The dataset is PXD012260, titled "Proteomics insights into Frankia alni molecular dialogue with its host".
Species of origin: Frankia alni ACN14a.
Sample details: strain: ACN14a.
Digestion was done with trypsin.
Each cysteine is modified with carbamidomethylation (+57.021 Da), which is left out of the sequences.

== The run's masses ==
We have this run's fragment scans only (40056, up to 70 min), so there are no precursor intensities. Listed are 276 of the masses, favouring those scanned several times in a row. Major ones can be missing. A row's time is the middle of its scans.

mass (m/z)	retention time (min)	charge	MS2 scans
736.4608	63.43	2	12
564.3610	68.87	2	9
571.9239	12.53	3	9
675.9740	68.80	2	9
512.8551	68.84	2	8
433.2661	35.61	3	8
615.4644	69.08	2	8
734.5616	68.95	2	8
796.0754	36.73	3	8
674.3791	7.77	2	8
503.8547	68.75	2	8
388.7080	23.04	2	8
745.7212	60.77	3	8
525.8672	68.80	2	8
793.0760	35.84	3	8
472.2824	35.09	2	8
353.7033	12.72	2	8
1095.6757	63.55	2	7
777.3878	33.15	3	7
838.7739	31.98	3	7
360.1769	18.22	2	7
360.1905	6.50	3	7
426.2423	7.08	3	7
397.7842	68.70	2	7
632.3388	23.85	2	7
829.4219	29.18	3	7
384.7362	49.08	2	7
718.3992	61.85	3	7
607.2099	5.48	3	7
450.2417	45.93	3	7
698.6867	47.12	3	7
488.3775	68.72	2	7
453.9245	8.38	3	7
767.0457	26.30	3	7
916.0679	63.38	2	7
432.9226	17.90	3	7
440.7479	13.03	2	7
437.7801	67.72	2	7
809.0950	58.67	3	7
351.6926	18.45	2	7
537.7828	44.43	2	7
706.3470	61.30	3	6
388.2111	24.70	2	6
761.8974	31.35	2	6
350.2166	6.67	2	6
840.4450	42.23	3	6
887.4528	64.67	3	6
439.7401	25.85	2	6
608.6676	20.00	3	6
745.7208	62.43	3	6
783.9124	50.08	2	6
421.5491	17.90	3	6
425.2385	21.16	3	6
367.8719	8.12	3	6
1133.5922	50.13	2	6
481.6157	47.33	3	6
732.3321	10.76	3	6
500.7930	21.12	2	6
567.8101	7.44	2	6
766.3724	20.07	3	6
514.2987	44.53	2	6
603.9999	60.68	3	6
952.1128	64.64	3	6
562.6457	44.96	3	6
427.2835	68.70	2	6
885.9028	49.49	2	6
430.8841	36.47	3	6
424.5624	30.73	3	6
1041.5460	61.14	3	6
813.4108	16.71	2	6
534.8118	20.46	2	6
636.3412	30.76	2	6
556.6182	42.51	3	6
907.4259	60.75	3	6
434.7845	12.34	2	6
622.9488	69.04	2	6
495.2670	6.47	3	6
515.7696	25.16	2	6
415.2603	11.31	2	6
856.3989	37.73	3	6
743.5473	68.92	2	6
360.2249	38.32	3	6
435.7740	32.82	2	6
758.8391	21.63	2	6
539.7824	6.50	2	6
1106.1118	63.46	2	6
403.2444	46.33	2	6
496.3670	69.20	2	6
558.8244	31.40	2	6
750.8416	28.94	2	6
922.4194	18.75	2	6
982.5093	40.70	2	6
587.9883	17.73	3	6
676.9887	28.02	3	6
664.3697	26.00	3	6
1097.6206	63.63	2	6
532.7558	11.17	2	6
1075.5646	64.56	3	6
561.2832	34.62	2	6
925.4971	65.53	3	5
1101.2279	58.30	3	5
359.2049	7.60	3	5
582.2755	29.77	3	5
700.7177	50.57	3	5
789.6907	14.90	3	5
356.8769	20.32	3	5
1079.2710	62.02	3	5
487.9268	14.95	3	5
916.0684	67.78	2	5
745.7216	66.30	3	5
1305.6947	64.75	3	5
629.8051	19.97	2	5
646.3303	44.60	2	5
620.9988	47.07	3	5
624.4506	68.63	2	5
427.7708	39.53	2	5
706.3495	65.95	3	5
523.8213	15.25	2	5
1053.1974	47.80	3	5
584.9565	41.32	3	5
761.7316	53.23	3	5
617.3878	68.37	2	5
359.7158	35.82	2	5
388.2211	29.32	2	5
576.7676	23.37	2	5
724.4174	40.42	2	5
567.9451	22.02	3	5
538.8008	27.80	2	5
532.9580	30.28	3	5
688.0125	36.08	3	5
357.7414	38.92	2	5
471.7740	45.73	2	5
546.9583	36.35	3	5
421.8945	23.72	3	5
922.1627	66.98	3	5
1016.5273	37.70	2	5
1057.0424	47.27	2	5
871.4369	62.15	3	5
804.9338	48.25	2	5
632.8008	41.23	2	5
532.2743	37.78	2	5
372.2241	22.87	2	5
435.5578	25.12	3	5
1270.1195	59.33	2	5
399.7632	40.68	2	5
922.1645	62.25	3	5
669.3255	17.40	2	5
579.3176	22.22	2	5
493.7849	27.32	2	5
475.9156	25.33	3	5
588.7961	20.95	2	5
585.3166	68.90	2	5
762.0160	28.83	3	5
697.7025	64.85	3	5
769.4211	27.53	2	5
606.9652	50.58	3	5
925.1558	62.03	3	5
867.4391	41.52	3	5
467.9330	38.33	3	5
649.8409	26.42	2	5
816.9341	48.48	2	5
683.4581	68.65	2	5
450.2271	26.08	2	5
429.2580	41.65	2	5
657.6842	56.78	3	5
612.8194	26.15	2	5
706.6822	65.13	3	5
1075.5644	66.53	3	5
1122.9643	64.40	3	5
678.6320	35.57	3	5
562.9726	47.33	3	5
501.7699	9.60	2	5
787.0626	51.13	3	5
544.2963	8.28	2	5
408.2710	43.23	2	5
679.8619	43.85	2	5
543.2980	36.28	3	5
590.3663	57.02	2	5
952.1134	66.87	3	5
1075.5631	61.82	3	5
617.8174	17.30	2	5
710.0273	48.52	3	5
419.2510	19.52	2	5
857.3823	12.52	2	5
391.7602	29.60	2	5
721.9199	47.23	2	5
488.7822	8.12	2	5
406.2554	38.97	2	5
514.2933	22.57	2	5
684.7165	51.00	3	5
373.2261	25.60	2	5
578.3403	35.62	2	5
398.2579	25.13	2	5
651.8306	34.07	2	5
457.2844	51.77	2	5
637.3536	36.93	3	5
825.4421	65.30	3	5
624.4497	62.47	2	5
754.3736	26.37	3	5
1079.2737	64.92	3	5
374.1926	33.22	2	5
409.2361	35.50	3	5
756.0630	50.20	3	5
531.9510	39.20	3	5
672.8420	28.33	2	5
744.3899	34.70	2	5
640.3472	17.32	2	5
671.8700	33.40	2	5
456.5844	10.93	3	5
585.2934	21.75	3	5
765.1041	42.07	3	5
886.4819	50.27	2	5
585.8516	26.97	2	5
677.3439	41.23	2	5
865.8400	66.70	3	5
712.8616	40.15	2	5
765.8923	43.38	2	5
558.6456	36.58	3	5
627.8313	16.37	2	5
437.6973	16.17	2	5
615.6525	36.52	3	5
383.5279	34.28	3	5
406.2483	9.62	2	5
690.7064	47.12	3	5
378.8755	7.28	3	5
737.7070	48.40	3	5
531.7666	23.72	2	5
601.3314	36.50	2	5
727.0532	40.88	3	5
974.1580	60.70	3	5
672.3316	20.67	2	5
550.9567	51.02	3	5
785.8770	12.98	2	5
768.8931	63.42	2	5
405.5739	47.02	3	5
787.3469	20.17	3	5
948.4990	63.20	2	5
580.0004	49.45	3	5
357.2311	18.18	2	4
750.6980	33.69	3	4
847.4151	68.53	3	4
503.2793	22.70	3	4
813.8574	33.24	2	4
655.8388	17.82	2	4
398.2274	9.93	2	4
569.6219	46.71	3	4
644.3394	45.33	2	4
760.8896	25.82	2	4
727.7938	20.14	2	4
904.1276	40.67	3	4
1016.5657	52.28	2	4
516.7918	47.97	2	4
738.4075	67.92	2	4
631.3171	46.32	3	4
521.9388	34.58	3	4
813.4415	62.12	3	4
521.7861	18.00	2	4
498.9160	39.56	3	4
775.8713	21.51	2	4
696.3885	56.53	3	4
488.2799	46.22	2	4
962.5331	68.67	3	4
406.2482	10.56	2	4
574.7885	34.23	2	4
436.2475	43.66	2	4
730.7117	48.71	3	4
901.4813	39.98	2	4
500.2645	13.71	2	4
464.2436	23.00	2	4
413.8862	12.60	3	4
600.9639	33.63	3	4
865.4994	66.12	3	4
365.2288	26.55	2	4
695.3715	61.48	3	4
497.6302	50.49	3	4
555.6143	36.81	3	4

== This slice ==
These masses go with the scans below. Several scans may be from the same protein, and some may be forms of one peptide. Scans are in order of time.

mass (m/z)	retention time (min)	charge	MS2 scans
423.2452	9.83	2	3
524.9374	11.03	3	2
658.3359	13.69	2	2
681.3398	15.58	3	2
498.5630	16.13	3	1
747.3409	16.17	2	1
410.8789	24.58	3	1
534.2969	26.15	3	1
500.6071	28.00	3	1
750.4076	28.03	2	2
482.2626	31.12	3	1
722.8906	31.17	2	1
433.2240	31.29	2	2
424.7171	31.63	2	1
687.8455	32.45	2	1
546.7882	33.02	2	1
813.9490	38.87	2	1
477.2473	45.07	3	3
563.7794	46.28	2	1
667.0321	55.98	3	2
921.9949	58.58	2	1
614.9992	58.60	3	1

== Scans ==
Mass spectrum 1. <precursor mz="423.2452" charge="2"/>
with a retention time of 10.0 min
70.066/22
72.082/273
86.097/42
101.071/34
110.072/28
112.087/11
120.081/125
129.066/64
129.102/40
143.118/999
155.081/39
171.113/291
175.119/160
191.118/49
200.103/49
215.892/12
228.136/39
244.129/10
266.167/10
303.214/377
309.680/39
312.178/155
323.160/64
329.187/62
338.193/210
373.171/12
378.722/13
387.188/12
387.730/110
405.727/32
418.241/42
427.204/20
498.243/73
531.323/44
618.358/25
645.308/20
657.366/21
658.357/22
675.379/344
Marked peaks:
175.119 → y1+ +R
303.214 → y2+ +K
418.241 → y3+ +D
531.323 → y4+ +L
266.167 → y4++
618.358 → y5+ +S
309.680 → y5++
675.379 → y6+ +G
338.193 → y6++
387.730 → y7++ +V
171.113 → b2+ +AV
228.136 → b3+ +G
657.366 → y6-H2O+
658.357 → y6-NH3+
329.187 → y6-H2O++
378.722 → y7-H2O++
143.118 → a2+
244.129 → internal DK
373.171 → internal GSLD
72.082 → immonium V
86.097 → immonium L/I
112.087 → immonium R-NH3
First choice: AVGSLDKR, probability 0.99
Protein: ATPase involved in DNA repair (FRAAL0957, Q0RS42)

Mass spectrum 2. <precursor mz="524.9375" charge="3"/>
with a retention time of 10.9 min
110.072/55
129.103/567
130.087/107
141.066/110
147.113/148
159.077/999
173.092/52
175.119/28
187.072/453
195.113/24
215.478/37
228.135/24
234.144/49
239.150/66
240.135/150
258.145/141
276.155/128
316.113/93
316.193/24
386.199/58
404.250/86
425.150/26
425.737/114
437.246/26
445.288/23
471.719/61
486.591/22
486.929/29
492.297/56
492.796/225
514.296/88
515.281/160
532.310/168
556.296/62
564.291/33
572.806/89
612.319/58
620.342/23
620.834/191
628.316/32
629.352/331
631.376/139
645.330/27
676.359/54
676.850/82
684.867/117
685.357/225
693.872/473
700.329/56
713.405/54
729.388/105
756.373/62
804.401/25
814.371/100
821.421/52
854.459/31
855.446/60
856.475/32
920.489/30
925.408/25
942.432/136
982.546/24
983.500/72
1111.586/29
Marked peaks:
147.113 → y1+ +K
276.155 → y2+ +E
404.250 → y3+ +K
532.310 → y4+ +Q
631.376 → y5+ +V
316.193 → y5++
437.246 → y7++ +NQ
572.806 → y9++ +RD
629.352 → y10++ +L
693.872 → y11++ +E
729.388 → y12++ +A
187.072 → b2+ +DA
316.113 → b3+ +E
700.329 → b6+ +LRD
814.371 → b7+ +N
942.432 → b8+ +Q
471.719 → b8++
129.103 → y1-H2O+
130.087 → y1-NH3+
258.145 → y2-H2O+
514.296 → y4-H2O+
515.281 → y4-NH3+
564.291 → y9-NH3++
620.342 → y10-H2O++
620.834 → y10-NH3++
684.867 → y11-H2O++
685.357 → y11-NH3++
925.408 → b8-NH3+
159.077 → a2+
228.135 → internal QV
First choice: DAELRDNQVQKEK, probability 0.99
Protein: ATPase involved in DNA repair (FRAAL0957, Q0RS42)

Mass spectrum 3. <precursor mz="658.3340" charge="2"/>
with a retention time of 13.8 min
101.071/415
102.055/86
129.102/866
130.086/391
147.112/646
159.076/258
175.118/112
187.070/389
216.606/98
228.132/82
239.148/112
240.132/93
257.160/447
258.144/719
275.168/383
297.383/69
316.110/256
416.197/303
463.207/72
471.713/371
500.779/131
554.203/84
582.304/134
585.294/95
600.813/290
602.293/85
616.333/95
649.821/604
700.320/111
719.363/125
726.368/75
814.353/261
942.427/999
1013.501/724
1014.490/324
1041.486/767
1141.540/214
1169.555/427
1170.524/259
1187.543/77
Against scan 2, the neutral mass is about 257.14 Da lighter. The peaks in common include that scan's b2+, b3+, b6+, b7+, b8+, b8++ and y1+. Shifted by that mass, divided by the ion's charge: that scan's y4+ to 275.168 (y2+ here), y10++ to 500.779 (y8++ here), y12++ to 600.813 (y10++ here).
Marked peaks:
147.112 → y1+ +K
275.168 → y2+ +Q
616.333 → y5+ +NQV
500.779 → y8++ +LRD
600.813 → y10++ +AE
187.070 → b2+ +DA
316.110 → b3+ +E
585.294 → b5+ +LR
700.320 → b6+ +D
814.353 → b7+ +N
942.427 → b8+ +Q
471.713 → b8++
1041.486 → b9+ +V
1169.555 → b10+ +Q
129.102 → y1-H2O+
130.086 → y1-NH3+
257.160 → y2-H2O+
258.144 → y2-NH3+
463.207 → b8-NH3++
159.076 → a2+
649.821 → precursor-NH3++
228.132 → internal QV
101.071 → immonium Q
102.055 → immonium E
First choice: DAELRDNQVQK, probability 0.99
Protein: ATPase involved in DNA repair (FRAAL0957, Q0RS42)

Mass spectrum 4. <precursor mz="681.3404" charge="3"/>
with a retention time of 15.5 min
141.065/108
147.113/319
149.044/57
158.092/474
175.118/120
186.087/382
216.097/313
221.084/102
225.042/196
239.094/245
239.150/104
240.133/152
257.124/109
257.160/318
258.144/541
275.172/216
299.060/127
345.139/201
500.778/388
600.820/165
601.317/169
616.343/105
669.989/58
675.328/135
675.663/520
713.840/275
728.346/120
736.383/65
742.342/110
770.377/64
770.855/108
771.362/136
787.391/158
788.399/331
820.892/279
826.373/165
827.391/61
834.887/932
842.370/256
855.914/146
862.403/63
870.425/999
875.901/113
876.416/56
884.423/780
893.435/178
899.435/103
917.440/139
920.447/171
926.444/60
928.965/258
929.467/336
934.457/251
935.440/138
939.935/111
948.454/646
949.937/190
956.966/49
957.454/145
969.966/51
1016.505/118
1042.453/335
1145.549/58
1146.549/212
Relative to scan 3, this peptide measures about 726.35 Da heavier. The peaks in common include that scan's y1+, y2+, y5+, y8++ and y10++. Shifted by that mass, divided by the ion's charge: scan 3's b3+ to 1042.453 (b10+ here), b8++ to 834.887 (b15++ here).
Marked peaks:
147.113 → y1+ +K
275.172 → y2+ +Q
616.343 → y5+ +NQV
500.778 → y8++ +LRD
600.820 → y10++ +AE
736.383 → y12++ +RD
893.435 → y15++ +NAE
928.965 → y16++ +A
186.087 → b2+ +NA
257.124 → b3+ +A
842.370 → b8+
1042.453 → b10+ +AE
713.840 → b13++ +LRD
770.855 → b14++ +N
834.887 → b15++ +Q
884.423 → b16++ +V
948.454 → b17++ +Q
257.160 → y2-H2O+
258.144 → y2-NH3+
920.447 → y16-NH3++
826.373 → b15-NH3++
875.901 → b16-NH3++
939.935 → b17-NH3++
158.092 → a2+
675.328 → precursor-H2O+++
675.663 → precursor-NH3+++
601.317 → y10++ 13C
771.362 → b14++ 13C
929.467 → y16++ 13C
First choice: NAANAERDAELRDNQVQK, probability 0.99
Protein: ATPase involved in DNA repair (FRAAL0957, Q0RS42)

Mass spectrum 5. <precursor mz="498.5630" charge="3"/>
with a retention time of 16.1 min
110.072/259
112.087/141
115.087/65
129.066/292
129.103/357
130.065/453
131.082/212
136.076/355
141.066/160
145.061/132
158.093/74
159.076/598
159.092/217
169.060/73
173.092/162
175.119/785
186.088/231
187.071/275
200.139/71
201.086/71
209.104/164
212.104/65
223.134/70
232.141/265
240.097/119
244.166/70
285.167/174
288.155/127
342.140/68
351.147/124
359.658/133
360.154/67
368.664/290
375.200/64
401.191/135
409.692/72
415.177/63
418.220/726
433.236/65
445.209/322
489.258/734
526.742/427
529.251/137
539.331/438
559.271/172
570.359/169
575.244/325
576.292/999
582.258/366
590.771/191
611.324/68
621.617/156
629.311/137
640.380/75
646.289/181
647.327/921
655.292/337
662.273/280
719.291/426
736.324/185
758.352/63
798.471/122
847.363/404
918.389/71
Marked peaks:
175.119 → y1+ +R
232.141 → y2+ +G
418.220 → y3+ +W
489.258 → y4+ +A
576.292 → y5+ +S
647.327 → y6+ +A
575.244 → b5+
662.273 → b6+ +S
719.291 → b7+ +G
360.154 → b7++
847.363 → b8+ +Q
918.389 → b9+ +A
158.093 → y1-NH3+
401.191 → y3-NH3+
559.271 → y5-NH3+
629.311 → y6-H2O+
758.352 → y7-NH3+
342.140 → b3-NH3+
351.147 → b7-H2O++
415.177 → b8-H2O++
131.082 → internal AS-CO
141.066 → internal AS-H2O
145.061 → internal SG
159.076 → internal AS
186.088 → internal GQ
112.087 → immonium R-NH3
159.092 → immonium W
First choice: SDRSESGQASAWGR, probability 0.99
Protein: ATPase involved in DNA repair (FRAAL0957, Q0RS42)

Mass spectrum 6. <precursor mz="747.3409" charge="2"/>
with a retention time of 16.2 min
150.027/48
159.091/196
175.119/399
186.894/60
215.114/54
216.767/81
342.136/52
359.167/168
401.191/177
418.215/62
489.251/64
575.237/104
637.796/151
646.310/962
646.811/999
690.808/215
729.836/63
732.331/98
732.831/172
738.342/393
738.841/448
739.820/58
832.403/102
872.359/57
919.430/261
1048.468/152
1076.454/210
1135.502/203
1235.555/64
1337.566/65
Same neutral mass as scan 5, at another charge and at about the same time. The peaks in common include that scan's b5+, y1+, y3+ and y4+.
Marked peaks:
175.119 → y1+ +R
418.215 → y3+ +WG
489.251 → y4+ +A
832.403 → y8+
919.430 → y9+ +S
1048.468 → y10+ +E
1135.502 → y11+ +S
646.310 → y12++ +R
359.167 → b3+ +SDR
575.237 → b5+ +SE
1076.454 → b11+
215.114 → y2-NH3+
401.191 → y3-NH3+
637.796 → y12-NH3++
342.136 → b3-NH3+
738.342 → precursor-H2O++
159.091 → immonium W
646.811 → y12++ 13C
738.841 → precursor-H2O++ 13C
First choice: SDRSESGQASAWGR, probability 0.99
Protein: ATPase involved in DNA repair (FRAAL0957, Q0RS42)

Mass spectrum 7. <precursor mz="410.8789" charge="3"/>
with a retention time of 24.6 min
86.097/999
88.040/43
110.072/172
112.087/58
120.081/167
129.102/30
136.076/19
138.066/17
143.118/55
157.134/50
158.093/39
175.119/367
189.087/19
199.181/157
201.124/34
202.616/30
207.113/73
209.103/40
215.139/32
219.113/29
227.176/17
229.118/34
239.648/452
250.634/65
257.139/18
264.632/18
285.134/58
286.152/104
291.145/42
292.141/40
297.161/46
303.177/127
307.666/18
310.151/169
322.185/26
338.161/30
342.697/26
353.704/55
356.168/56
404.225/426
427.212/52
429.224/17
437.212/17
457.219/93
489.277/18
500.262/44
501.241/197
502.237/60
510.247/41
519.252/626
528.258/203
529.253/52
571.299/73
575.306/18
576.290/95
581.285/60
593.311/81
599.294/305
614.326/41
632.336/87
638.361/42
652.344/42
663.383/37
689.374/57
Marked peaks:
175.119 → y1+ +R
303.177 → y2+ +Q
404.225 → y3+ +T
202.616 → y3++
519.252 → y4+ +D
632.336 → y5+ +L
310.151 → b3+ +TAH
457.219 → b4+ +F
528.258 → b5+ +A
264.632 → b5++
599.294 → b6+ +A
158.093 → y1-NH3+
286.152 → y2-NH3+
501.241 → y4-H2O+
614.326 → y5-H2O+
307.666 → y5-H2O++
292.141 → b3-H2O+
510.247 → b5-H2O+
581.285 → b6-H2O+
291.145 → b6-H2O++
429.224 → a4+
500.262 → a5+
571.299 → a6+
201.124 → internal LD-CO
209.103 → internal AH
219.113 → internal FA
229.118 → internal LD
257.139 → internal HF-CO
285.134 → internal HF
427.212 → internal AHFA
86.097 → immonium L/I
88.040 → immonium D
110.072 → immonium H
112.087 → immonium R-NH3
120.081 → immonium F
First choice: TAHFAALDTQR, probability 0.99
Protein: ATPase involved in DNA repair (FRAAL0957, Q0RS42)

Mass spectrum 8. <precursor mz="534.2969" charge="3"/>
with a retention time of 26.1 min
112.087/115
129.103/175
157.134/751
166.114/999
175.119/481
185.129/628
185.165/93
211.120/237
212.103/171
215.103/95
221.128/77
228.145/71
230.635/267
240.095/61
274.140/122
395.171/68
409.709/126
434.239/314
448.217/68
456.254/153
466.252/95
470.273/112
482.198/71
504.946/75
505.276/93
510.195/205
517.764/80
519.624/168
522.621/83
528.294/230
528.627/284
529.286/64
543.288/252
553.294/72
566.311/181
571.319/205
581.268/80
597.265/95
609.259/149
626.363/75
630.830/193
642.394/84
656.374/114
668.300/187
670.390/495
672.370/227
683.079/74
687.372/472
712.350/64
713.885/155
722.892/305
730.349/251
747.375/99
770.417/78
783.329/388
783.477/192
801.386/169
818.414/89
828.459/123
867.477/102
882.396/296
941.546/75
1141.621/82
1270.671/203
Marked peaks:
175.119 → y1+ +R
166.114 → y2++ +R
230.635 → y3++ +E
747.375 → y6+ +GTE
818.414 → y7+ +A
409.709 → y7++
466.252 → y8++ +L
566.311 → y10++ +TV
630.830 → y11++ +E
687.372 → y12++ +L
228.145 → b2+ +AR
470.273 → b4+ +LE
571.319 → b5+ +T
670.390 → b6+ +V
783.477 → b7+ +L
1141.621 → b11+
1270.671 → b12+ +E
713.885 → b13++ +R
730.349 → y6-NH3+
801.386 → y7-NH3+
211.120 → b2-NH3+
642.394 → a6+
528.294 → precursor-H2O+++
528.627 → precursor-NH3+++
157.134 → internal LA-CO
185.129 → internal LA
112.087 → immonium R-NH3
First choice: ARLETVLAGTEERR, probability 0.99
Protein: ATPase involved in DNA repair (FRAAL0957, Q0RS42)
Probable co-eluting peptide: ISPNISPSPR (2+, m/z 534.30): y4+ 456.254, y5+ 543.288, y6+ 656.374, y7+ 770.417

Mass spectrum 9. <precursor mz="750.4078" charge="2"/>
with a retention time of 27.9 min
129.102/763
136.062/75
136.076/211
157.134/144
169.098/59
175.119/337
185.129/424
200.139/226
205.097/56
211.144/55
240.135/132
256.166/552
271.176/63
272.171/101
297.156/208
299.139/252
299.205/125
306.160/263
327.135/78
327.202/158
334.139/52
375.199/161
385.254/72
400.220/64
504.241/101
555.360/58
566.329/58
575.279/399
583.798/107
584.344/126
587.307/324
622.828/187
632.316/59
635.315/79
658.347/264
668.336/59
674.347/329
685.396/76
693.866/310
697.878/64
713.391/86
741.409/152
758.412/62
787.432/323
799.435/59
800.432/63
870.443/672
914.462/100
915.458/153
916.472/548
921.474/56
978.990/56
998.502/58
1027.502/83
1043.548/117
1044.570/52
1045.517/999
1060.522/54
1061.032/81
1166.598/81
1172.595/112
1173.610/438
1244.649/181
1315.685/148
Marked peaks:
175.119 → y1+ +R
375.199 → y3+ +AE
504.241 → y4+ +E
575.279 → y5+ +A
674.347 → y6+ +V
787.432 → y7+ +L
916.472 → y8+ +E
1045.517 → y9+ +E
1173.610 → y10+ +K
587.307 → y10++
1244.649 → y11+ +A
622.828 → y11++
1315.685 → y12+ +A
658.347 → y12++
693.866 → y13++ +A
185.129 → b2+ +IA
256.166 → b3+ +A
327.202 → b4+ +A
584.344 → b6+ +KE
1027.502 → y9-H2O+
566.329 → b6-H2O+
157.134 → a2+
299.205 → a4+
741.409 → precursor-H2O++
200.139 → internal AK
271.176 → internal AAK
400.220 → internal AAKE
First choice: IAAAKEELVAEAER, probability 0.99
Protein: ATPase involved in DNA repair (FRAAL0957, Q0RS42)
Probable co-eluting peptide: YYEKDDEAVLPR (2+, m/z 749.36): y2+ 272.171, b2+ 327.135, y3+ 385.254, y5+ 555.360, y7+ 799.435, y8+ 914.462

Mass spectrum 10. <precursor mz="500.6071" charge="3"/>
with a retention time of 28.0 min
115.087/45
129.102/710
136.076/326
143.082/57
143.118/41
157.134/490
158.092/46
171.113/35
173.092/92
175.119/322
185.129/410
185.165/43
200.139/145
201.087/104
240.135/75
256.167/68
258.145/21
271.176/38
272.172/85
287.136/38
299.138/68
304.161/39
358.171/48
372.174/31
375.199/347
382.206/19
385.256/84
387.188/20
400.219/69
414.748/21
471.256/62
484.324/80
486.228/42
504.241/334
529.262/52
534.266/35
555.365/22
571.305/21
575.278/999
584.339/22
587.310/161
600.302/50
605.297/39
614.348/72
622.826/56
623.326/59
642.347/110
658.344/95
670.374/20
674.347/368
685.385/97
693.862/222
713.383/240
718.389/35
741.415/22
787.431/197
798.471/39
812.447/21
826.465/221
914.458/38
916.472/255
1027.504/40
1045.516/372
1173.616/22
The same neutral mass as scan 9, in a different charge state and at about the same time. Recurring here: that scan's y7+, y8+, y9+, y10+, y10++, y11++, y12++ and y13++.
Marked peaks:
175.119 → y1+ +R
304.161 → y2+ +E
375.199 → y3+ +A
504.241 → y4+ +E
575.278 → y5+ +A
674.347 → y6+ +V
787.431 → y7+ +L
916.472 → y8+ +E
1045.516 → y9+ +E
1173.616 → y10+ +K
587.310 → y10++
622.826 → y11++ +A
658.344 → y12++ +A
693.862 → y13++ +A
185.129 → b2+ +IA
256.167 → b3+ +A
584.339 → b6+ +AKE
713.383 → b7+ +E
826.465 → b8+ +L
158.092 → y1-NH3+
287.136 → y2-NH3+
358.171 → y3-NH3+
486.228 → y4-H2O+
1027.504 → y9-H2O+
157.134 → a2+
685.385 → a7+
798.471 → a8+
115.087 → internal AA-CO
143.082 → internal AA
143.118 → internal VA-CO
171.113 → internal VA
173.092 → internal AE-CO
200.139 → internal AK
201.087 → internal AE
240.135 → internal KE-H2O
258.145 → internal KE
271.176 → internal AAK
372.174 → internal EEL
387.188 → internal KEE
400.219 → internal AAKE
623.326 → y11++ 13C
First choice: IAAAKEELVAEAER, probability 0.99
Protein: ATPase involved in DNA repair (FRAAL0957, Q0RS42)
Probable co-eluting peptide: YYEKDDEAVLPR (3+, m/z 499.91): y2+ 272.172, y3+ 385.256, y4+ 484.324, y5+ 555.365, y8+ 914.458

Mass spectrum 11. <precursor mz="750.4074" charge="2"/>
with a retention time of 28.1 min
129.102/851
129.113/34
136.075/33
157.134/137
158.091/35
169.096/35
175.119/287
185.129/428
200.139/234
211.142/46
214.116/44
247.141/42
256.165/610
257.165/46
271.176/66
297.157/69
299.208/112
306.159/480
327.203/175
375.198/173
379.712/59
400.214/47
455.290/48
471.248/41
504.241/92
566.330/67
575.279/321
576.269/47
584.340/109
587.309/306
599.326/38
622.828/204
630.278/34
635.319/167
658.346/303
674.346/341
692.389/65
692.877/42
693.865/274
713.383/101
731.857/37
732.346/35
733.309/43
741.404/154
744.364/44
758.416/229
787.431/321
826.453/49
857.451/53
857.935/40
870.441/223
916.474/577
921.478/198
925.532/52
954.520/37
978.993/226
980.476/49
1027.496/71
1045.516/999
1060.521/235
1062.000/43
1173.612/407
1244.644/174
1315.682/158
The same neutral mass as scan 10, in a different charge state and at about the same time. Shared peaks include scan 10's y7+, y8+, y9+, y10+, y10++, y11++, y12++ and y13++.
Marked peaks:
175.119 → y1+ +R
375.198 → y3+ +AE
504.241 → y4+ +E
575.279 → y5+ +A
674.346 → y6+ +V
787.431 → y7+ +L
916.474 → y8+ +E
1045.516 → y9+ +E
1173.612 → y10+ +K
587.309 → y10++
1244.644 → y11+ +A
622.828 → y11++
1315.682 → y12+ +A
658.346 → y12++
693.865 → y13++ +A
185.129 → b2+ +IA
256.165 → b3+ +A
327.203 → b4+ +A
584.340 → b6+ +KE
713.383 → b7+ +E
925.532 → b9+ +LV
158.091 → y1-NH3+
1027.496 → y9-H2O+
566.330 → b6-H2O+
157.134 → a2+
299.208 → a4+
741.404 → precursor-H2O++
200.139 → internal AK
271.176 → internal AAK
471.248 → internal EELV
129.113 → immonium R
First choice: IAAAKEELVAEAER, probability 0.99
Protein: ATPase involved in DNA repair (FRAAL0957, Q0RS42)

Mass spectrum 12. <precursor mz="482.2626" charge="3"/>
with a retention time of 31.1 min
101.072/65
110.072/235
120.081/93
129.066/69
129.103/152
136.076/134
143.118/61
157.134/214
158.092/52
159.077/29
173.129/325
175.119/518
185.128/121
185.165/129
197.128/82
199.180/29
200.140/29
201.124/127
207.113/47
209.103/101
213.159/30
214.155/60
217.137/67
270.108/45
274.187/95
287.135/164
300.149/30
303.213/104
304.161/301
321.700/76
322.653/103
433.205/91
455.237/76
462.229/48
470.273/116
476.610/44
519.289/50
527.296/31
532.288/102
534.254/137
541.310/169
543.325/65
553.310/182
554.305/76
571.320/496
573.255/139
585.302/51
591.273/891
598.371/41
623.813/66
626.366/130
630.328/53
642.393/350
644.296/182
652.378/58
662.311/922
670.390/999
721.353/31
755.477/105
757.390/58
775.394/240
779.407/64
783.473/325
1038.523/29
Compared with scan 8, the neutral mass is about 156.10 Da lighter. The peaks in common include scan 8's b4+, b5+, b6+, b7+ and y1+. Moved by the same mass: that scan's y6+ to 591.273 (y5+ here), y7+ to 662.311 (y6+ here).
Marked peaks:
175.119 → y1+ +R
304.161 → y2+ +E
433.205 → y3+ +E
534.254 → y4+ +T
591.273 → y5+ +G
662.311 → y6+ +A
775.394 → y7+ +L
470.273 → b4+
571.320 → b5+ +T
670.390 → b6+ +V
783.473 → b7+ +L
158.092 → y1-NH3+
287.135 → y2-NH3+
644.296 → y6-H2O+
322.653 → y6-H2O++
757.390 → y7-H2O+
553.310 → b5-H2O+
652.378 → b6-H2O+
543.325 → a5+
642.393 → a6+
755.477 → a7+
101.072 → internal AG-CO
129.066 → internal AG
157.134 → internal LA-CO
159.077 → internal GT
173.129 → internal TV-CO
185.128 → internal LA
185.165 → internal VL-CO
201.124 → internal TV
213.159 → internal VL
First choice: ARLETVLAGTEER, probability 0.99
Protein: ATPase involved in DNA repair (FRAAL0957, Q0RS42)

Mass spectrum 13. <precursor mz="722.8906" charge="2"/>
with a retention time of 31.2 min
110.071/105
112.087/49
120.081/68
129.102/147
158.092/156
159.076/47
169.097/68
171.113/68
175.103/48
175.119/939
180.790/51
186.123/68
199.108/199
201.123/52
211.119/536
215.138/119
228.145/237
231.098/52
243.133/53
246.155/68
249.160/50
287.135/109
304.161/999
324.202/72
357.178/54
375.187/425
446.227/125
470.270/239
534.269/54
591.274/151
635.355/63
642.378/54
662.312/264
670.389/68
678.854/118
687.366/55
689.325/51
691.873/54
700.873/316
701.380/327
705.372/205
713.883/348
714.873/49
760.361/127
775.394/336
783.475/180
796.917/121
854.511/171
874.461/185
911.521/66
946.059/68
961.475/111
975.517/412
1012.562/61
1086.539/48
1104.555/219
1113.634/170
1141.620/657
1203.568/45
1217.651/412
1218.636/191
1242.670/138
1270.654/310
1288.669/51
The same neutral mass as scan 12, in a different charge state and at about the same time. The peaks in common include that scan's b4+, b6+, b7+, y1+, y2+, y5+, y6+ and y7+.
Marked peaks:
175.119 → y1+ +R
304.161 → y2+ +E
591.274 → y5+ +GTE
662.312 → y6+ +A
775.394 → y7+ +L
874.461 → y8+ +V
975.517 → y9+ +T
1104.555 → y10+ +E
1217.651 → y11+ +L
687.366 → y12++ +R
228.145 → b2+ +AR
470.270 → b4+ +LE
670.389 → b6+ +TV
783.475 → b7+ +L
854.511 → b8+ +A
911.521 → b9+ +G
1141.620 → b11+ +TE
1270.654 → b12+ +E
158.092 → y1-NH3+
287.135 → y2-NH3+
1086.539 → y10-H2O+
678.854 → y12-NH3++
211.119 → b2-NH3+
324.202 → b3-NH3+
1242.670 → a12+
713.883 → precursor-H2O++
159.076 → internal GT
201.123 → internal TV
215.138 → internal LE-CO
231.098 → internal ET
243.133 → internal LE
112.087 → immonium R-NH3
First choice: ARLETVLAGTEER, probability 0.99
Protein: ATPase involved in DNA repair (FRAAL0957, Q0RS42)

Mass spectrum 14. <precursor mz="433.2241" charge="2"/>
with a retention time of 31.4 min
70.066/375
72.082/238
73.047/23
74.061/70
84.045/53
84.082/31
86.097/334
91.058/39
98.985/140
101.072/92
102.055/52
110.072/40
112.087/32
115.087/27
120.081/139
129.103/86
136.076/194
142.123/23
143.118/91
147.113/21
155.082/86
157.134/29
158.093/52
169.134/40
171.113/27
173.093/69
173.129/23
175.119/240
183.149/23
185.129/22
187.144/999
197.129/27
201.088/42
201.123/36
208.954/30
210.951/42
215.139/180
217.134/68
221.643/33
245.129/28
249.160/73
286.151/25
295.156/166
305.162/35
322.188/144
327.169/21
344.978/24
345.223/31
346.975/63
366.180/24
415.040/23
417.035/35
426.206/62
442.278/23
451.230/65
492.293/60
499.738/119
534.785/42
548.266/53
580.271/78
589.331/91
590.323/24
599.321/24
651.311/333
Marked peaks:
175.119 → y1+ +R
322.188 → y2+ +F
451.230 → y3+ +E
580.271 → y4+ +E
651.311 → y5+ +A
215.139 → b2+ +TL
158.093 → y1-NH3+
305.162 → y2-NH3+
197.129 → b2-H2O+
74.061 → a1+
187.144 → a2+
157.134 → internal LA-CO
173.093 → internal AE-CO
185.129 → internal LA
201.088 → internal AE
84.045 → immonium E-H2O
86.097 → immonium L/I
102.055 → immonium E
112.087 → immonium R-NH3
120.081 → immonium F
First choice: TLAEEFR, probability 0.99
Protein: ATPase involved in DNA repair (FRAAL0957, Q0RS42)

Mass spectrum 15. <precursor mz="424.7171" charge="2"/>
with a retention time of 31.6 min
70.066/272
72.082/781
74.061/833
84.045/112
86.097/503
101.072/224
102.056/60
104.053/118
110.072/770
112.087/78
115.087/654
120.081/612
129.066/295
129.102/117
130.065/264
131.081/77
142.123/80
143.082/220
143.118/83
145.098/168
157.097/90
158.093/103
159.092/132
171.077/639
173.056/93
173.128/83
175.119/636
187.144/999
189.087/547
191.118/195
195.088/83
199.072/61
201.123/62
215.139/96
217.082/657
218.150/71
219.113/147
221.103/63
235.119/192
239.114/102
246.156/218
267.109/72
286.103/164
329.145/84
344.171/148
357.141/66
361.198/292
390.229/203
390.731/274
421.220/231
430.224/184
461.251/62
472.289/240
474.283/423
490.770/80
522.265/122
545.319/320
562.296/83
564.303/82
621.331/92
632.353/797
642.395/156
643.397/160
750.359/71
Marked peaks:
175.119 → y1+ +R
361.198 → y2+ +W
474.283 → y3+ +L
545.319 → y4+ +A
632.353 → y5+ +S
217.082 → b2+ +TD
158.093 → y1-NH3+
344.171 → y2-NH3+
199.072 → b2-H2O+
286.103 → b3-H2O+
357.141 → b4-H2O+
74.061 → a1+
189.087 → a2+
86.097 → immonium L/I
112.087 → immonium R-NH3
159.092 → immonium W
First choice: TDSALWR, probability 0.99
Protein: ATPase involved in DNA repair (FRAAL0957, Q0RS42)

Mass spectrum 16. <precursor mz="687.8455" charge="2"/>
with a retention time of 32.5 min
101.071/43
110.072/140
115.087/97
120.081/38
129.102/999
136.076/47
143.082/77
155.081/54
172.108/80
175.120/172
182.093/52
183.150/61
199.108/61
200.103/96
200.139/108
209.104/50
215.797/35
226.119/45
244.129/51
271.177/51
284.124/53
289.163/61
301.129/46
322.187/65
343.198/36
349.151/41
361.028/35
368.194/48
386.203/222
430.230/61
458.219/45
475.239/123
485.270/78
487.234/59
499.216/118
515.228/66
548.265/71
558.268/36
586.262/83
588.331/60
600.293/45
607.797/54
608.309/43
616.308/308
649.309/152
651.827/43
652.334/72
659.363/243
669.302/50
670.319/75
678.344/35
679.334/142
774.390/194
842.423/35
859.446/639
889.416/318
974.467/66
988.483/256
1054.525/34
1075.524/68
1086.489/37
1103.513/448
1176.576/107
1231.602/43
Marked peaks:
175.120 → y1+ +R
289.163 → y2+ +N
475.239 → y3+ +W
588.331 → y4+ +L
659.363 → y5+ +A
774.390 → y6+ +D
889.416 → y7+ +D
988.483 → y8+ +V
1103.513 → y9+ +D
1231.602 → y10+ +K
616.308 → y10++
651.827 → y11++ +A
143.082 → b2+ +AA
271.177 → b3+ +K
386.203 → b4+ +D
485.270 → b5+ +V
600.293 → b6+ +D
458.219 → y3-NH3+
1086.489 → y9-NH3+
607.797 → y10-NH3++
368.194 → b4-H2O+
115.087 → a2+
678.344 → precursor-H2O++
200.139 → internal AK
244.129 → internal KD
301.129 → internal WN
343.198 → internal KDV
652.334 → y11++ 13C
First choice: AAKDVDDALWNR via the M+1 peak, probability 0.99
Protein: ATPase involved in DNA repair (FRAAL0957, Q0RS42)

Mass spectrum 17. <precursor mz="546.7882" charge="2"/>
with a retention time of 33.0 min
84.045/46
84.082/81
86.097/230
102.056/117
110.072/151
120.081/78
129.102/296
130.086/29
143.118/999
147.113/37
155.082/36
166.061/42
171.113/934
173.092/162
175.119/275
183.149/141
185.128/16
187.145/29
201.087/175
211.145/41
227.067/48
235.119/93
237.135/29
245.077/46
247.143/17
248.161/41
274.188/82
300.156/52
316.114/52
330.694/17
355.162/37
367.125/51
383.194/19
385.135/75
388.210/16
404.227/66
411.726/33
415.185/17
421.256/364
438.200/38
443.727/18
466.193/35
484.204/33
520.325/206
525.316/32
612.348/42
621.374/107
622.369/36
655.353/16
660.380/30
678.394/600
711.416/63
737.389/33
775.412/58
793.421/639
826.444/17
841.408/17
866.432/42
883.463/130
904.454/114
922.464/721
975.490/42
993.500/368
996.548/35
Marked peaks:
175.119 → y1+ +R
274.188 → y2+ +V
421.256 → y3+ +F
520.325 → y4+ +V
621.374 → y5+ +T
678.394 → y6+ +G
793.421 → y7+ +D
922.464 → y8+ +E
993.500 → y9+ +A
171.113 → b2+ +VA
300.156 → b3+ +E
415.185 → b4+ +D
404.227 → y3-NH3+
660.380 → y6-H2O+
330.694 → y6-H2O++
775.412 → y7-H2O+
388.210 → y7-H2O++
904.454 → y8-H2O+
975.490 → y9-H2O+
143.118 → a2+
173.092 → internal AE-CO
201.087 → internal AE
227.067 → internal ED-H2O
245.077 → internal ED
247.143 → internal VF
316.114 → internal AED
84.045 → immonium E-H2O
102.056 → immonium E
120.081 → immonium F
First choice: VAEDGTVFVR, probability 0.99
Protein: ATPase involved in DNA repair (FRAAL0957, Q0RS42)

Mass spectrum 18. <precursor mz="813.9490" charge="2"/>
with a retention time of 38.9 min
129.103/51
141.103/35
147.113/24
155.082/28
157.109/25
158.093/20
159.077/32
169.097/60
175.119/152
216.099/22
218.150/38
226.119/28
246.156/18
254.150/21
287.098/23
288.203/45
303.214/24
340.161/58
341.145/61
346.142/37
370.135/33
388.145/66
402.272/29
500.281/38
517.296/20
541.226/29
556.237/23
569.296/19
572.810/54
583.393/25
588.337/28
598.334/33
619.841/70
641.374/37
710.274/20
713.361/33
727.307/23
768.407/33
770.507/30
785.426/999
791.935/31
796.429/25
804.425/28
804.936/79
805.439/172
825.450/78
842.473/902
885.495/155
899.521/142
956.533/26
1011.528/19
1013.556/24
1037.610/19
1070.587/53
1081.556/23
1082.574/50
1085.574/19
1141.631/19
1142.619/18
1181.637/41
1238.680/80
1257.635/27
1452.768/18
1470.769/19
Marked peaks:
175.119 → y1+ +R
246.156 → y2+ +A
785.426 → y9+
842.473 → b8+
1452.768 → b16+
157.109 → y1-H2O+
158.093 → y1-NH3+
768.407 → y9-NH3+
825.450 → b8-NH3+
805.439 → precursor-NH3++
155.082 → internal PG
First choice: RLTLSGVDPGGIAGSAR, probability 0.90
Protein: ATPase involved in DNA repair (FRAAL0957, Q0RS42)
Probable co-eluting peptide: TGGGDPAGNPTLADAIAK (2+, m/z 813.41): y1+ 147.113, b2+ 159.077, b3+ 216.099, y2+ 218.150, b5+ 388.145, y4+ 402.272, y5+ 517.296, b7+ 556.237, y6+ 588.337, y9+ 899.521, y11+ 1070.587, y13+ 1238.680

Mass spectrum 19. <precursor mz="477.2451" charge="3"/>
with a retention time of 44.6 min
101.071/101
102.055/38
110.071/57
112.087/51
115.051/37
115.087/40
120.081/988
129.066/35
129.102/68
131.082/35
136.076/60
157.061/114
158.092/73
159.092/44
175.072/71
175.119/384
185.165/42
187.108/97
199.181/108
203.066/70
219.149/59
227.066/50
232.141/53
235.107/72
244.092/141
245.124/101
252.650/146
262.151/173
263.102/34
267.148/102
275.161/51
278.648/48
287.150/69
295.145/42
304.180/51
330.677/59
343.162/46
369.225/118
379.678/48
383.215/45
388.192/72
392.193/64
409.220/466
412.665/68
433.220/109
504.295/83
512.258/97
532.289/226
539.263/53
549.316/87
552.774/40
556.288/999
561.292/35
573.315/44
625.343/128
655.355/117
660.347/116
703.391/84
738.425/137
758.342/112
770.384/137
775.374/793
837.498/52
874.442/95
Marked peaks:
175.119 → y1+ +R
262.151 → y2+ +S
409.220 → y3+ +F
556.288 → y4+ +F
278.648 → y4++
655.355 → y5+ +V
770.384 → y6+ +D
304.180 → b2+ +FR
433.220 → b3+ +E
532.289 → b4+ +V
660.347 → b5+ +Q
330.677 → b5++
775.374 → b6+ +D
388.192 → b6++
874.442 → b7+ +V
158.092 → y1-NH3+
245.124 → y2-NH3+
392.193 → y3-NH3+
539.263 → y4-NH3+
287.150 → b2-NH3+
758.342 → b6-NH3+
379.678 → b6-NH3++
504.295 → a4+
235.107 → internal FS
244.092 → internal QD
267.148 → internal FF-CO
295.145 → internal FF
343.162 → internal VQD
101.071 → immonium Q
102.055 → immonium E
112.087 → immonium R-NH3
120.081 → immonium F
First choice: FREVQDVFFSR, probability 0.99
Protein: ATPase involved in DNA repair (FRAAL0957, Q0RS42)
Probable co-eluting peptide: SDFDQVLLEHAR (3+, m/z 477.24): b2+ 203.066, y3+ 383.215, y4+ 512.258, y5+ 625.343, y6+ 738.425, y7+ 837.498

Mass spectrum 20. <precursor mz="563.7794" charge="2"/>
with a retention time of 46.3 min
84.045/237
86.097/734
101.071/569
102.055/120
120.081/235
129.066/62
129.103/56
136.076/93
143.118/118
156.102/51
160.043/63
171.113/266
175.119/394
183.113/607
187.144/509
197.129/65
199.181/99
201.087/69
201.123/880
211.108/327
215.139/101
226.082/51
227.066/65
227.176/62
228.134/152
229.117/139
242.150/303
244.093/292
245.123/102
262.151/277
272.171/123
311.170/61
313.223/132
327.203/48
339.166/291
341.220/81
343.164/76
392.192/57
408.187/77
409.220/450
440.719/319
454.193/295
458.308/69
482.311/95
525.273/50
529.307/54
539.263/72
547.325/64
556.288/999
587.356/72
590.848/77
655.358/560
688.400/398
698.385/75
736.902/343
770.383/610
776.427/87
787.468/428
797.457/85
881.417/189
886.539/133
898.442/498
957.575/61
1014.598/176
Against scan 19, this peptide measures about 303.17 Da lighter. Shared peaks include scan 19's y1+, y2+, y3+, y4+, y5+ and y6+. Moved by the same mass: that scan's b4+ to 229.117 (b2+ here).
Marked peaks:
175.119 → y1+ +R
262.151 → y2+ +S
409.220 → y3+ +F
556.288 → y4+ +F
655.358 → y5+ +V
770.383 → y6+ +D
898.442 → y7+ +Q
229.117 → b2+ +EV
245.123 → y2-NH3+
392.192 → y3-NH3+
539.263 → y4-NH3+
881.417 → y7-NH3+
440.719 → y7-H2O++
211.108 → b2-H2O+
339.166 → b3-H2O+
454.193 → b4-H2O+
102.055 → a1+
201.123 → a2+
228.134 → internal VQ
244.093 → internal QD
343.164 → internal VQD
84.045 → immonium E-H2O
101.071 → immonium Q
120.081 → immonium F
First choice: EVQDVFFSR, probability 0.99
Protein: ATPase involved in DNA repair (FRAAL0957, Q0RS42)
Probable co-eluting peptide: IGAVVTEVLAR (2+, m/z 564.34): b2+ 171.113, b3+ 242.150, b4+ 341.220, y4+ 458.308, y6+ 688.400, y7+ 787.468, y8+ 886.539, y9+ 957.575, y10+ 1014.598

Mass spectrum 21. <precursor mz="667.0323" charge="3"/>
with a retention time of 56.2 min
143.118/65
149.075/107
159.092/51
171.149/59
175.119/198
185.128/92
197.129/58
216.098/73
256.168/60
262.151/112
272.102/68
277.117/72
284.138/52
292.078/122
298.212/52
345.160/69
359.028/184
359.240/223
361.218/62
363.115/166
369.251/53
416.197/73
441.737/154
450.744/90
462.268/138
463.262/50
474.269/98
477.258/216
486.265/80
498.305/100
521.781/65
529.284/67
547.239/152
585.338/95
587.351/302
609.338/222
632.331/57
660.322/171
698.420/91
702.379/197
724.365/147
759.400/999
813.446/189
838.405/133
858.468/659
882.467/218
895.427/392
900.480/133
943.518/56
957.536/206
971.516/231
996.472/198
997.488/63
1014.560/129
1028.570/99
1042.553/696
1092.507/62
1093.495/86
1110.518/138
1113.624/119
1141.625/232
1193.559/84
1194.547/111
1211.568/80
Marked peaks:
175.119 → y1+ +R
359.240 → y3+ +AL
474.269 → y4+ +D
587.351 → y5+ +L
702.379 → y6+ +D
759.400 → y7+ +G
858.468 → y8+ +V
957.536 → y9+ +V
1028.570 → y10+ +A
498.305 → b4+
585.338 → b5+ +S
698.420 → b6+ +L
813.446 → b7+ +D
900.480 → b8+ +S
450.744 → b8++
971.516 → b9+ +A
486.265 → b9++
1042.553 → b10+ +A
521.781 → b10++
1141.625 → b11+ +V
882.467 → b8-H2O+
441.737 → b8-H2O++
477.258 → b9-H2O++
943.518 → a9+
1014.560 → a10+
1113.624 → a11+
185.128 → internal AL
256.168 → internal VVG
First choice: RLLDSLDSAAVVGDLDALR, probability 0.99
Protein: ATPase involved in DNA repair (FRAAL0957, Q0RS42)

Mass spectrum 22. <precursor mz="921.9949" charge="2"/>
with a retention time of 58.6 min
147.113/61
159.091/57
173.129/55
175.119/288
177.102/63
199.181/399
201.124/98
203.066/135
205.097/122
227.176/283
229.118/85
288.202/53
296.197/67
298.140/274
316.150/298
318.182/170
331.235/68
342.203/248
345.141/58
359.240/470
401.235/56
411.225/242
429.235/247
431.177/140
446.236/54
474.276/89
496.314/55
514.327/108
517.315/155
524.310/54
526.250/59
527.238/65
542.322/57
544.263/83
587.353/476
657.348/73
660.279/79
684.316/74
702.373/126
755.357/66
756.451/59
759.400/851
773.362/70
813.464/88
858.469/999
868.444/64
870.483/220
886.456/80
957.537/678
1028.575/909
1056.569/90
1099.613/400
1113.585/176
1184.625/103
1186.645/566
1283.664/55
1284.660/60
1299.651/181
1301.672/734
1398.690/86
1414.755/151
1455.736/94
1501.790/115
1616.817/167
Against scan 21, this peptide measures about 156.10 Da lighter. Shared peaks include that scan's y1+, y3+, y5+, y6+, y7+, y8+, y9+ and y10+. Moved by the same mass: that scan's b4+ to 342.203 (b3+ here), b5+ to 429.235 (b4+ here), b6+ to 542.322 (b5+ here), b7+ to 657.348 (b6+ here), b10+ to 886.456 (b9+ here).
Marked peaks:
175.119 → y1+ +R
288.202 → y2+ +L
359.240 → y3+ +A
587.353 → y5+ +LD
702.373 → y6+ +D
759.400 → y7+ +G
858.469 → y8+ +V
957.537 → y9+ +V
1028.575 → y10+ +A
1099.613 → y11+ +A
1186.645 → y12+ +S
1301.672 → y13+ +D
1414.755 → y14+ +L
1501.790 → y15+ +S
1616.817 → y16+ +D
227.176 → b2+ +LL
342.203 → b3+ +D
429.235 → b4+ +S
542.322 → b5+ +L
657.348 → b6+ +D
886.456 → b9+ +SAA
1283.664 → y13-H2O+
411.225 → b4-H2O+
524.310 → b5-H2O+
868.444 → b9-H2O+
199.181 → a2+
514.327 → a5+
173.129 → internal SL-CO
201.124 → internal SL
203.066 → internal DS
229.118 → internal LD
298.140 → internal LDS-H2O
316.150 → internal LDS
345.141 → internal DSAA
431.177 → internal DSLD
1284.660 → y13-H2O+ 13C
First choice: LLDSLDSAAVVGDLDALR, probability 0.99
Protein: ATPase involved in DNA repair (FRAAL0957, Q0RS42)
Probable co-eluting peptide: GFLAGVDAGWGGPAAWAIK (2+, m/z 922.48): y1+ 147.113, b2+ 205.097, b3+ 318.182, y3+ 331.235, y4+ 517.315, y8+ 813.464, y9+ 870.483, y10+ 1056.569, y11+ 1113.585, y12+ 1184.625, y13+ 1299.651, y15+ 1455.736

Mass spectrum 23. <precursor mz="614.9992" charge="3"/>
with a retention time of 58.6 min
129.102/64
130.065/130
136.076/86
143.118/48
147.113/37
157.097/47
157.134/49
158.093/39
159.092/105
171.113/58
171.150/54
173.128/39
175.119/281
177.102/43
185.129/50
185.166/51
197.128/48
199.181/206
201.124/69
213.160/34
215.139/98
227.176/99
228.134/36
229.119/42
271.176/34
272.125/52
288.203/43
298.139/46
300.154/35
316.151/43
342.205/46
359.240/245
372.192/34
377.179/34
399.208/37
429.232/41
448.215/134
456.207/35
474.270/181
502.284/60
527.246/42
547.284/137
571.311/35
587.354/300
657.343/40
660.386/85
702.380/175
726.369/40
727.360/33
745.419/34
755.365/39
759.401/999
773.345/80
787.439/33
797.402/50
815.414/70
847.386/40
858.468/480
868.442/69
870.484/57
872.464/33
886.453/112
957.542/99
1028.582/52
Same neutral mass as scan 22, at another charge and at about the same time. Recurring here: that scan's y2+, y3+, y5+, y6+, y7+, y8+, y9+ and y10+.
Marked peaks:
175.119 → y1+ +R
288.203 → y2+ +L
359.240 → y3+ +A
474.270 → y4+ +D
587.354 → y5+ +L
702.380 → y6+ +D
759.401 → y7+ +G
858.468 → y8+ +V
957.542 → y9+ +V
1028.582 → y10+ +A
227.176 → b2+ +LL
342.205 → b3+ +D
429.232 → b4+ +S
657.343 → b6+ +LD
815.414 → b8+ +SA
886.453 → b9+ +A
158.093 → y1-NH3+
271.176 → y2-NH3+
726.369 → b7-H2O+
797.402 → b8-H2O+
868.442 → b9-H2O+
199.181 → a2+
129.102 → internal VG-CO
143.118 → internal AV-CO
157.097 → internal VG
157.134 → internal AL-CO
171.113 → internal AV
173.128 → internal SL-CO
185.129 → internal AL
201.124 → internal SL
229.119 → internal LD
272.125 → internal VGD
298.139 → internal LDS-H2O
300.154 → internal LDA
316.151 → internal LDS
First choice: LLDSLDSAAVVGDLDALR, probability 0.99
Protein: ATPase involved in DNA repair (FRAAL0957, Q0RS42)

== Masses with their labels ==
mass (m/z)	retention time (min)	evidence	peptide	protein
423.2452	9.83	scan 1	AVGSLDKR	ATPase involved in DNA repair (Q0RS42)
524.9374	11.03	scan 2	DAELRDNQVQKEK	ATPase involved in DNA repair (Q0RS42)
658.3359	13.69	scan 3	DAELRDNQVQK	ATPase involved in DNA repair (Q0RS42)
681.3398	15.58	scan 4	NAANAERDAELRDNQVQK	ATPase involved in DNA repair (Q0RS42)
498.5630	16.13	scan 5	SDRSESGQASAWGR	ATPase involved in DNA repair (Q0RS42)
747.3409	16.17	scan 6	SDRSESGQASAWGR	ATPase involved in DNA repair (Q0RS42)
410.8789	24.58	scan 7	TAHFAALDTQR	ATPase involved in DNA repair (Q0RS42)
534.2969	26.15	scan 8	ARLETVLAGTEERR	ATPase involved in DNA repair (Q0RS42)
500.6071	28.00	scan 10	IAAAKEELVAEAER	ATPase involved in DNA repair (Q0RS42)
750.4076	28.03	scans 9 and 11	IAAAKEELVAEAER	ATPase involved in DNA repair (Q0RS42)
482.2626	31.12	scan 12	ARLETVLAGTEER	ATPase involved in DNA repair (Q0RS42)
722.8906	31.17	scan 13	ARLETVLAGTEER	ATPase involved in DNA repair (Q0RS42)
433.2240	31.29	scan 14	TLAEEFR	ATPase involved in DNA repair (Q0RS42)
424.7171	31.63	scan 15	TDSALWR	ATPase involved in DNA repair (Q0RS42)
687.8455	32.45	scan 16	AAKDVDDALWNR via the M+1 peak	ATPase involved in DNA repair (Q0RS42)
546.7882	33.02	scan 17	VAEDGTVFVR	ATPase involved in DNA repair (Q0RS42)
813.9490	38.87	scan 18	RLTLSGVDPGGIAGSAR	ATPase involved in DNA repair (Q0RS42)
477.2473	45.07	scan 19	FREVQDVFFSR	ATPase involved in DNA repair (Q0RS42)
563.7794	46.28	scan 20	EVQDVFFSR	ATPase involved in DNA repair (Q0RS42)
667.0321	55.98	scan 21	RLLDSLDSAAVVGDLDALR	ATPase involved in DNA repair (Q0RS42)
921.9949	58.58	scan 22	LLDSLDSAAVVGDLDALR	ATPase involved in DNA repair (Q0RS42)
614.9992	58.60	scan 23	LLDSLDSAAVVGDLDALR	ATPase involved in DNA repair (Q0RS42)

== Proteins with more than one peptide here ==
- Scans 1, 2, 3, 4, 5, 6, 7, 8, 9, 10, 11, 12, 13, 14, 15, 16, 17, 18, 19, 20, 21, 22 and 23: 18 peptides of ATPase involved in DNA repair (FRAAL0957, Q0RS42). These scans cover residues 30-53, 93-142, 156-169, 185-206, 220-230, 273-295 and 297-316 of its 432 residues.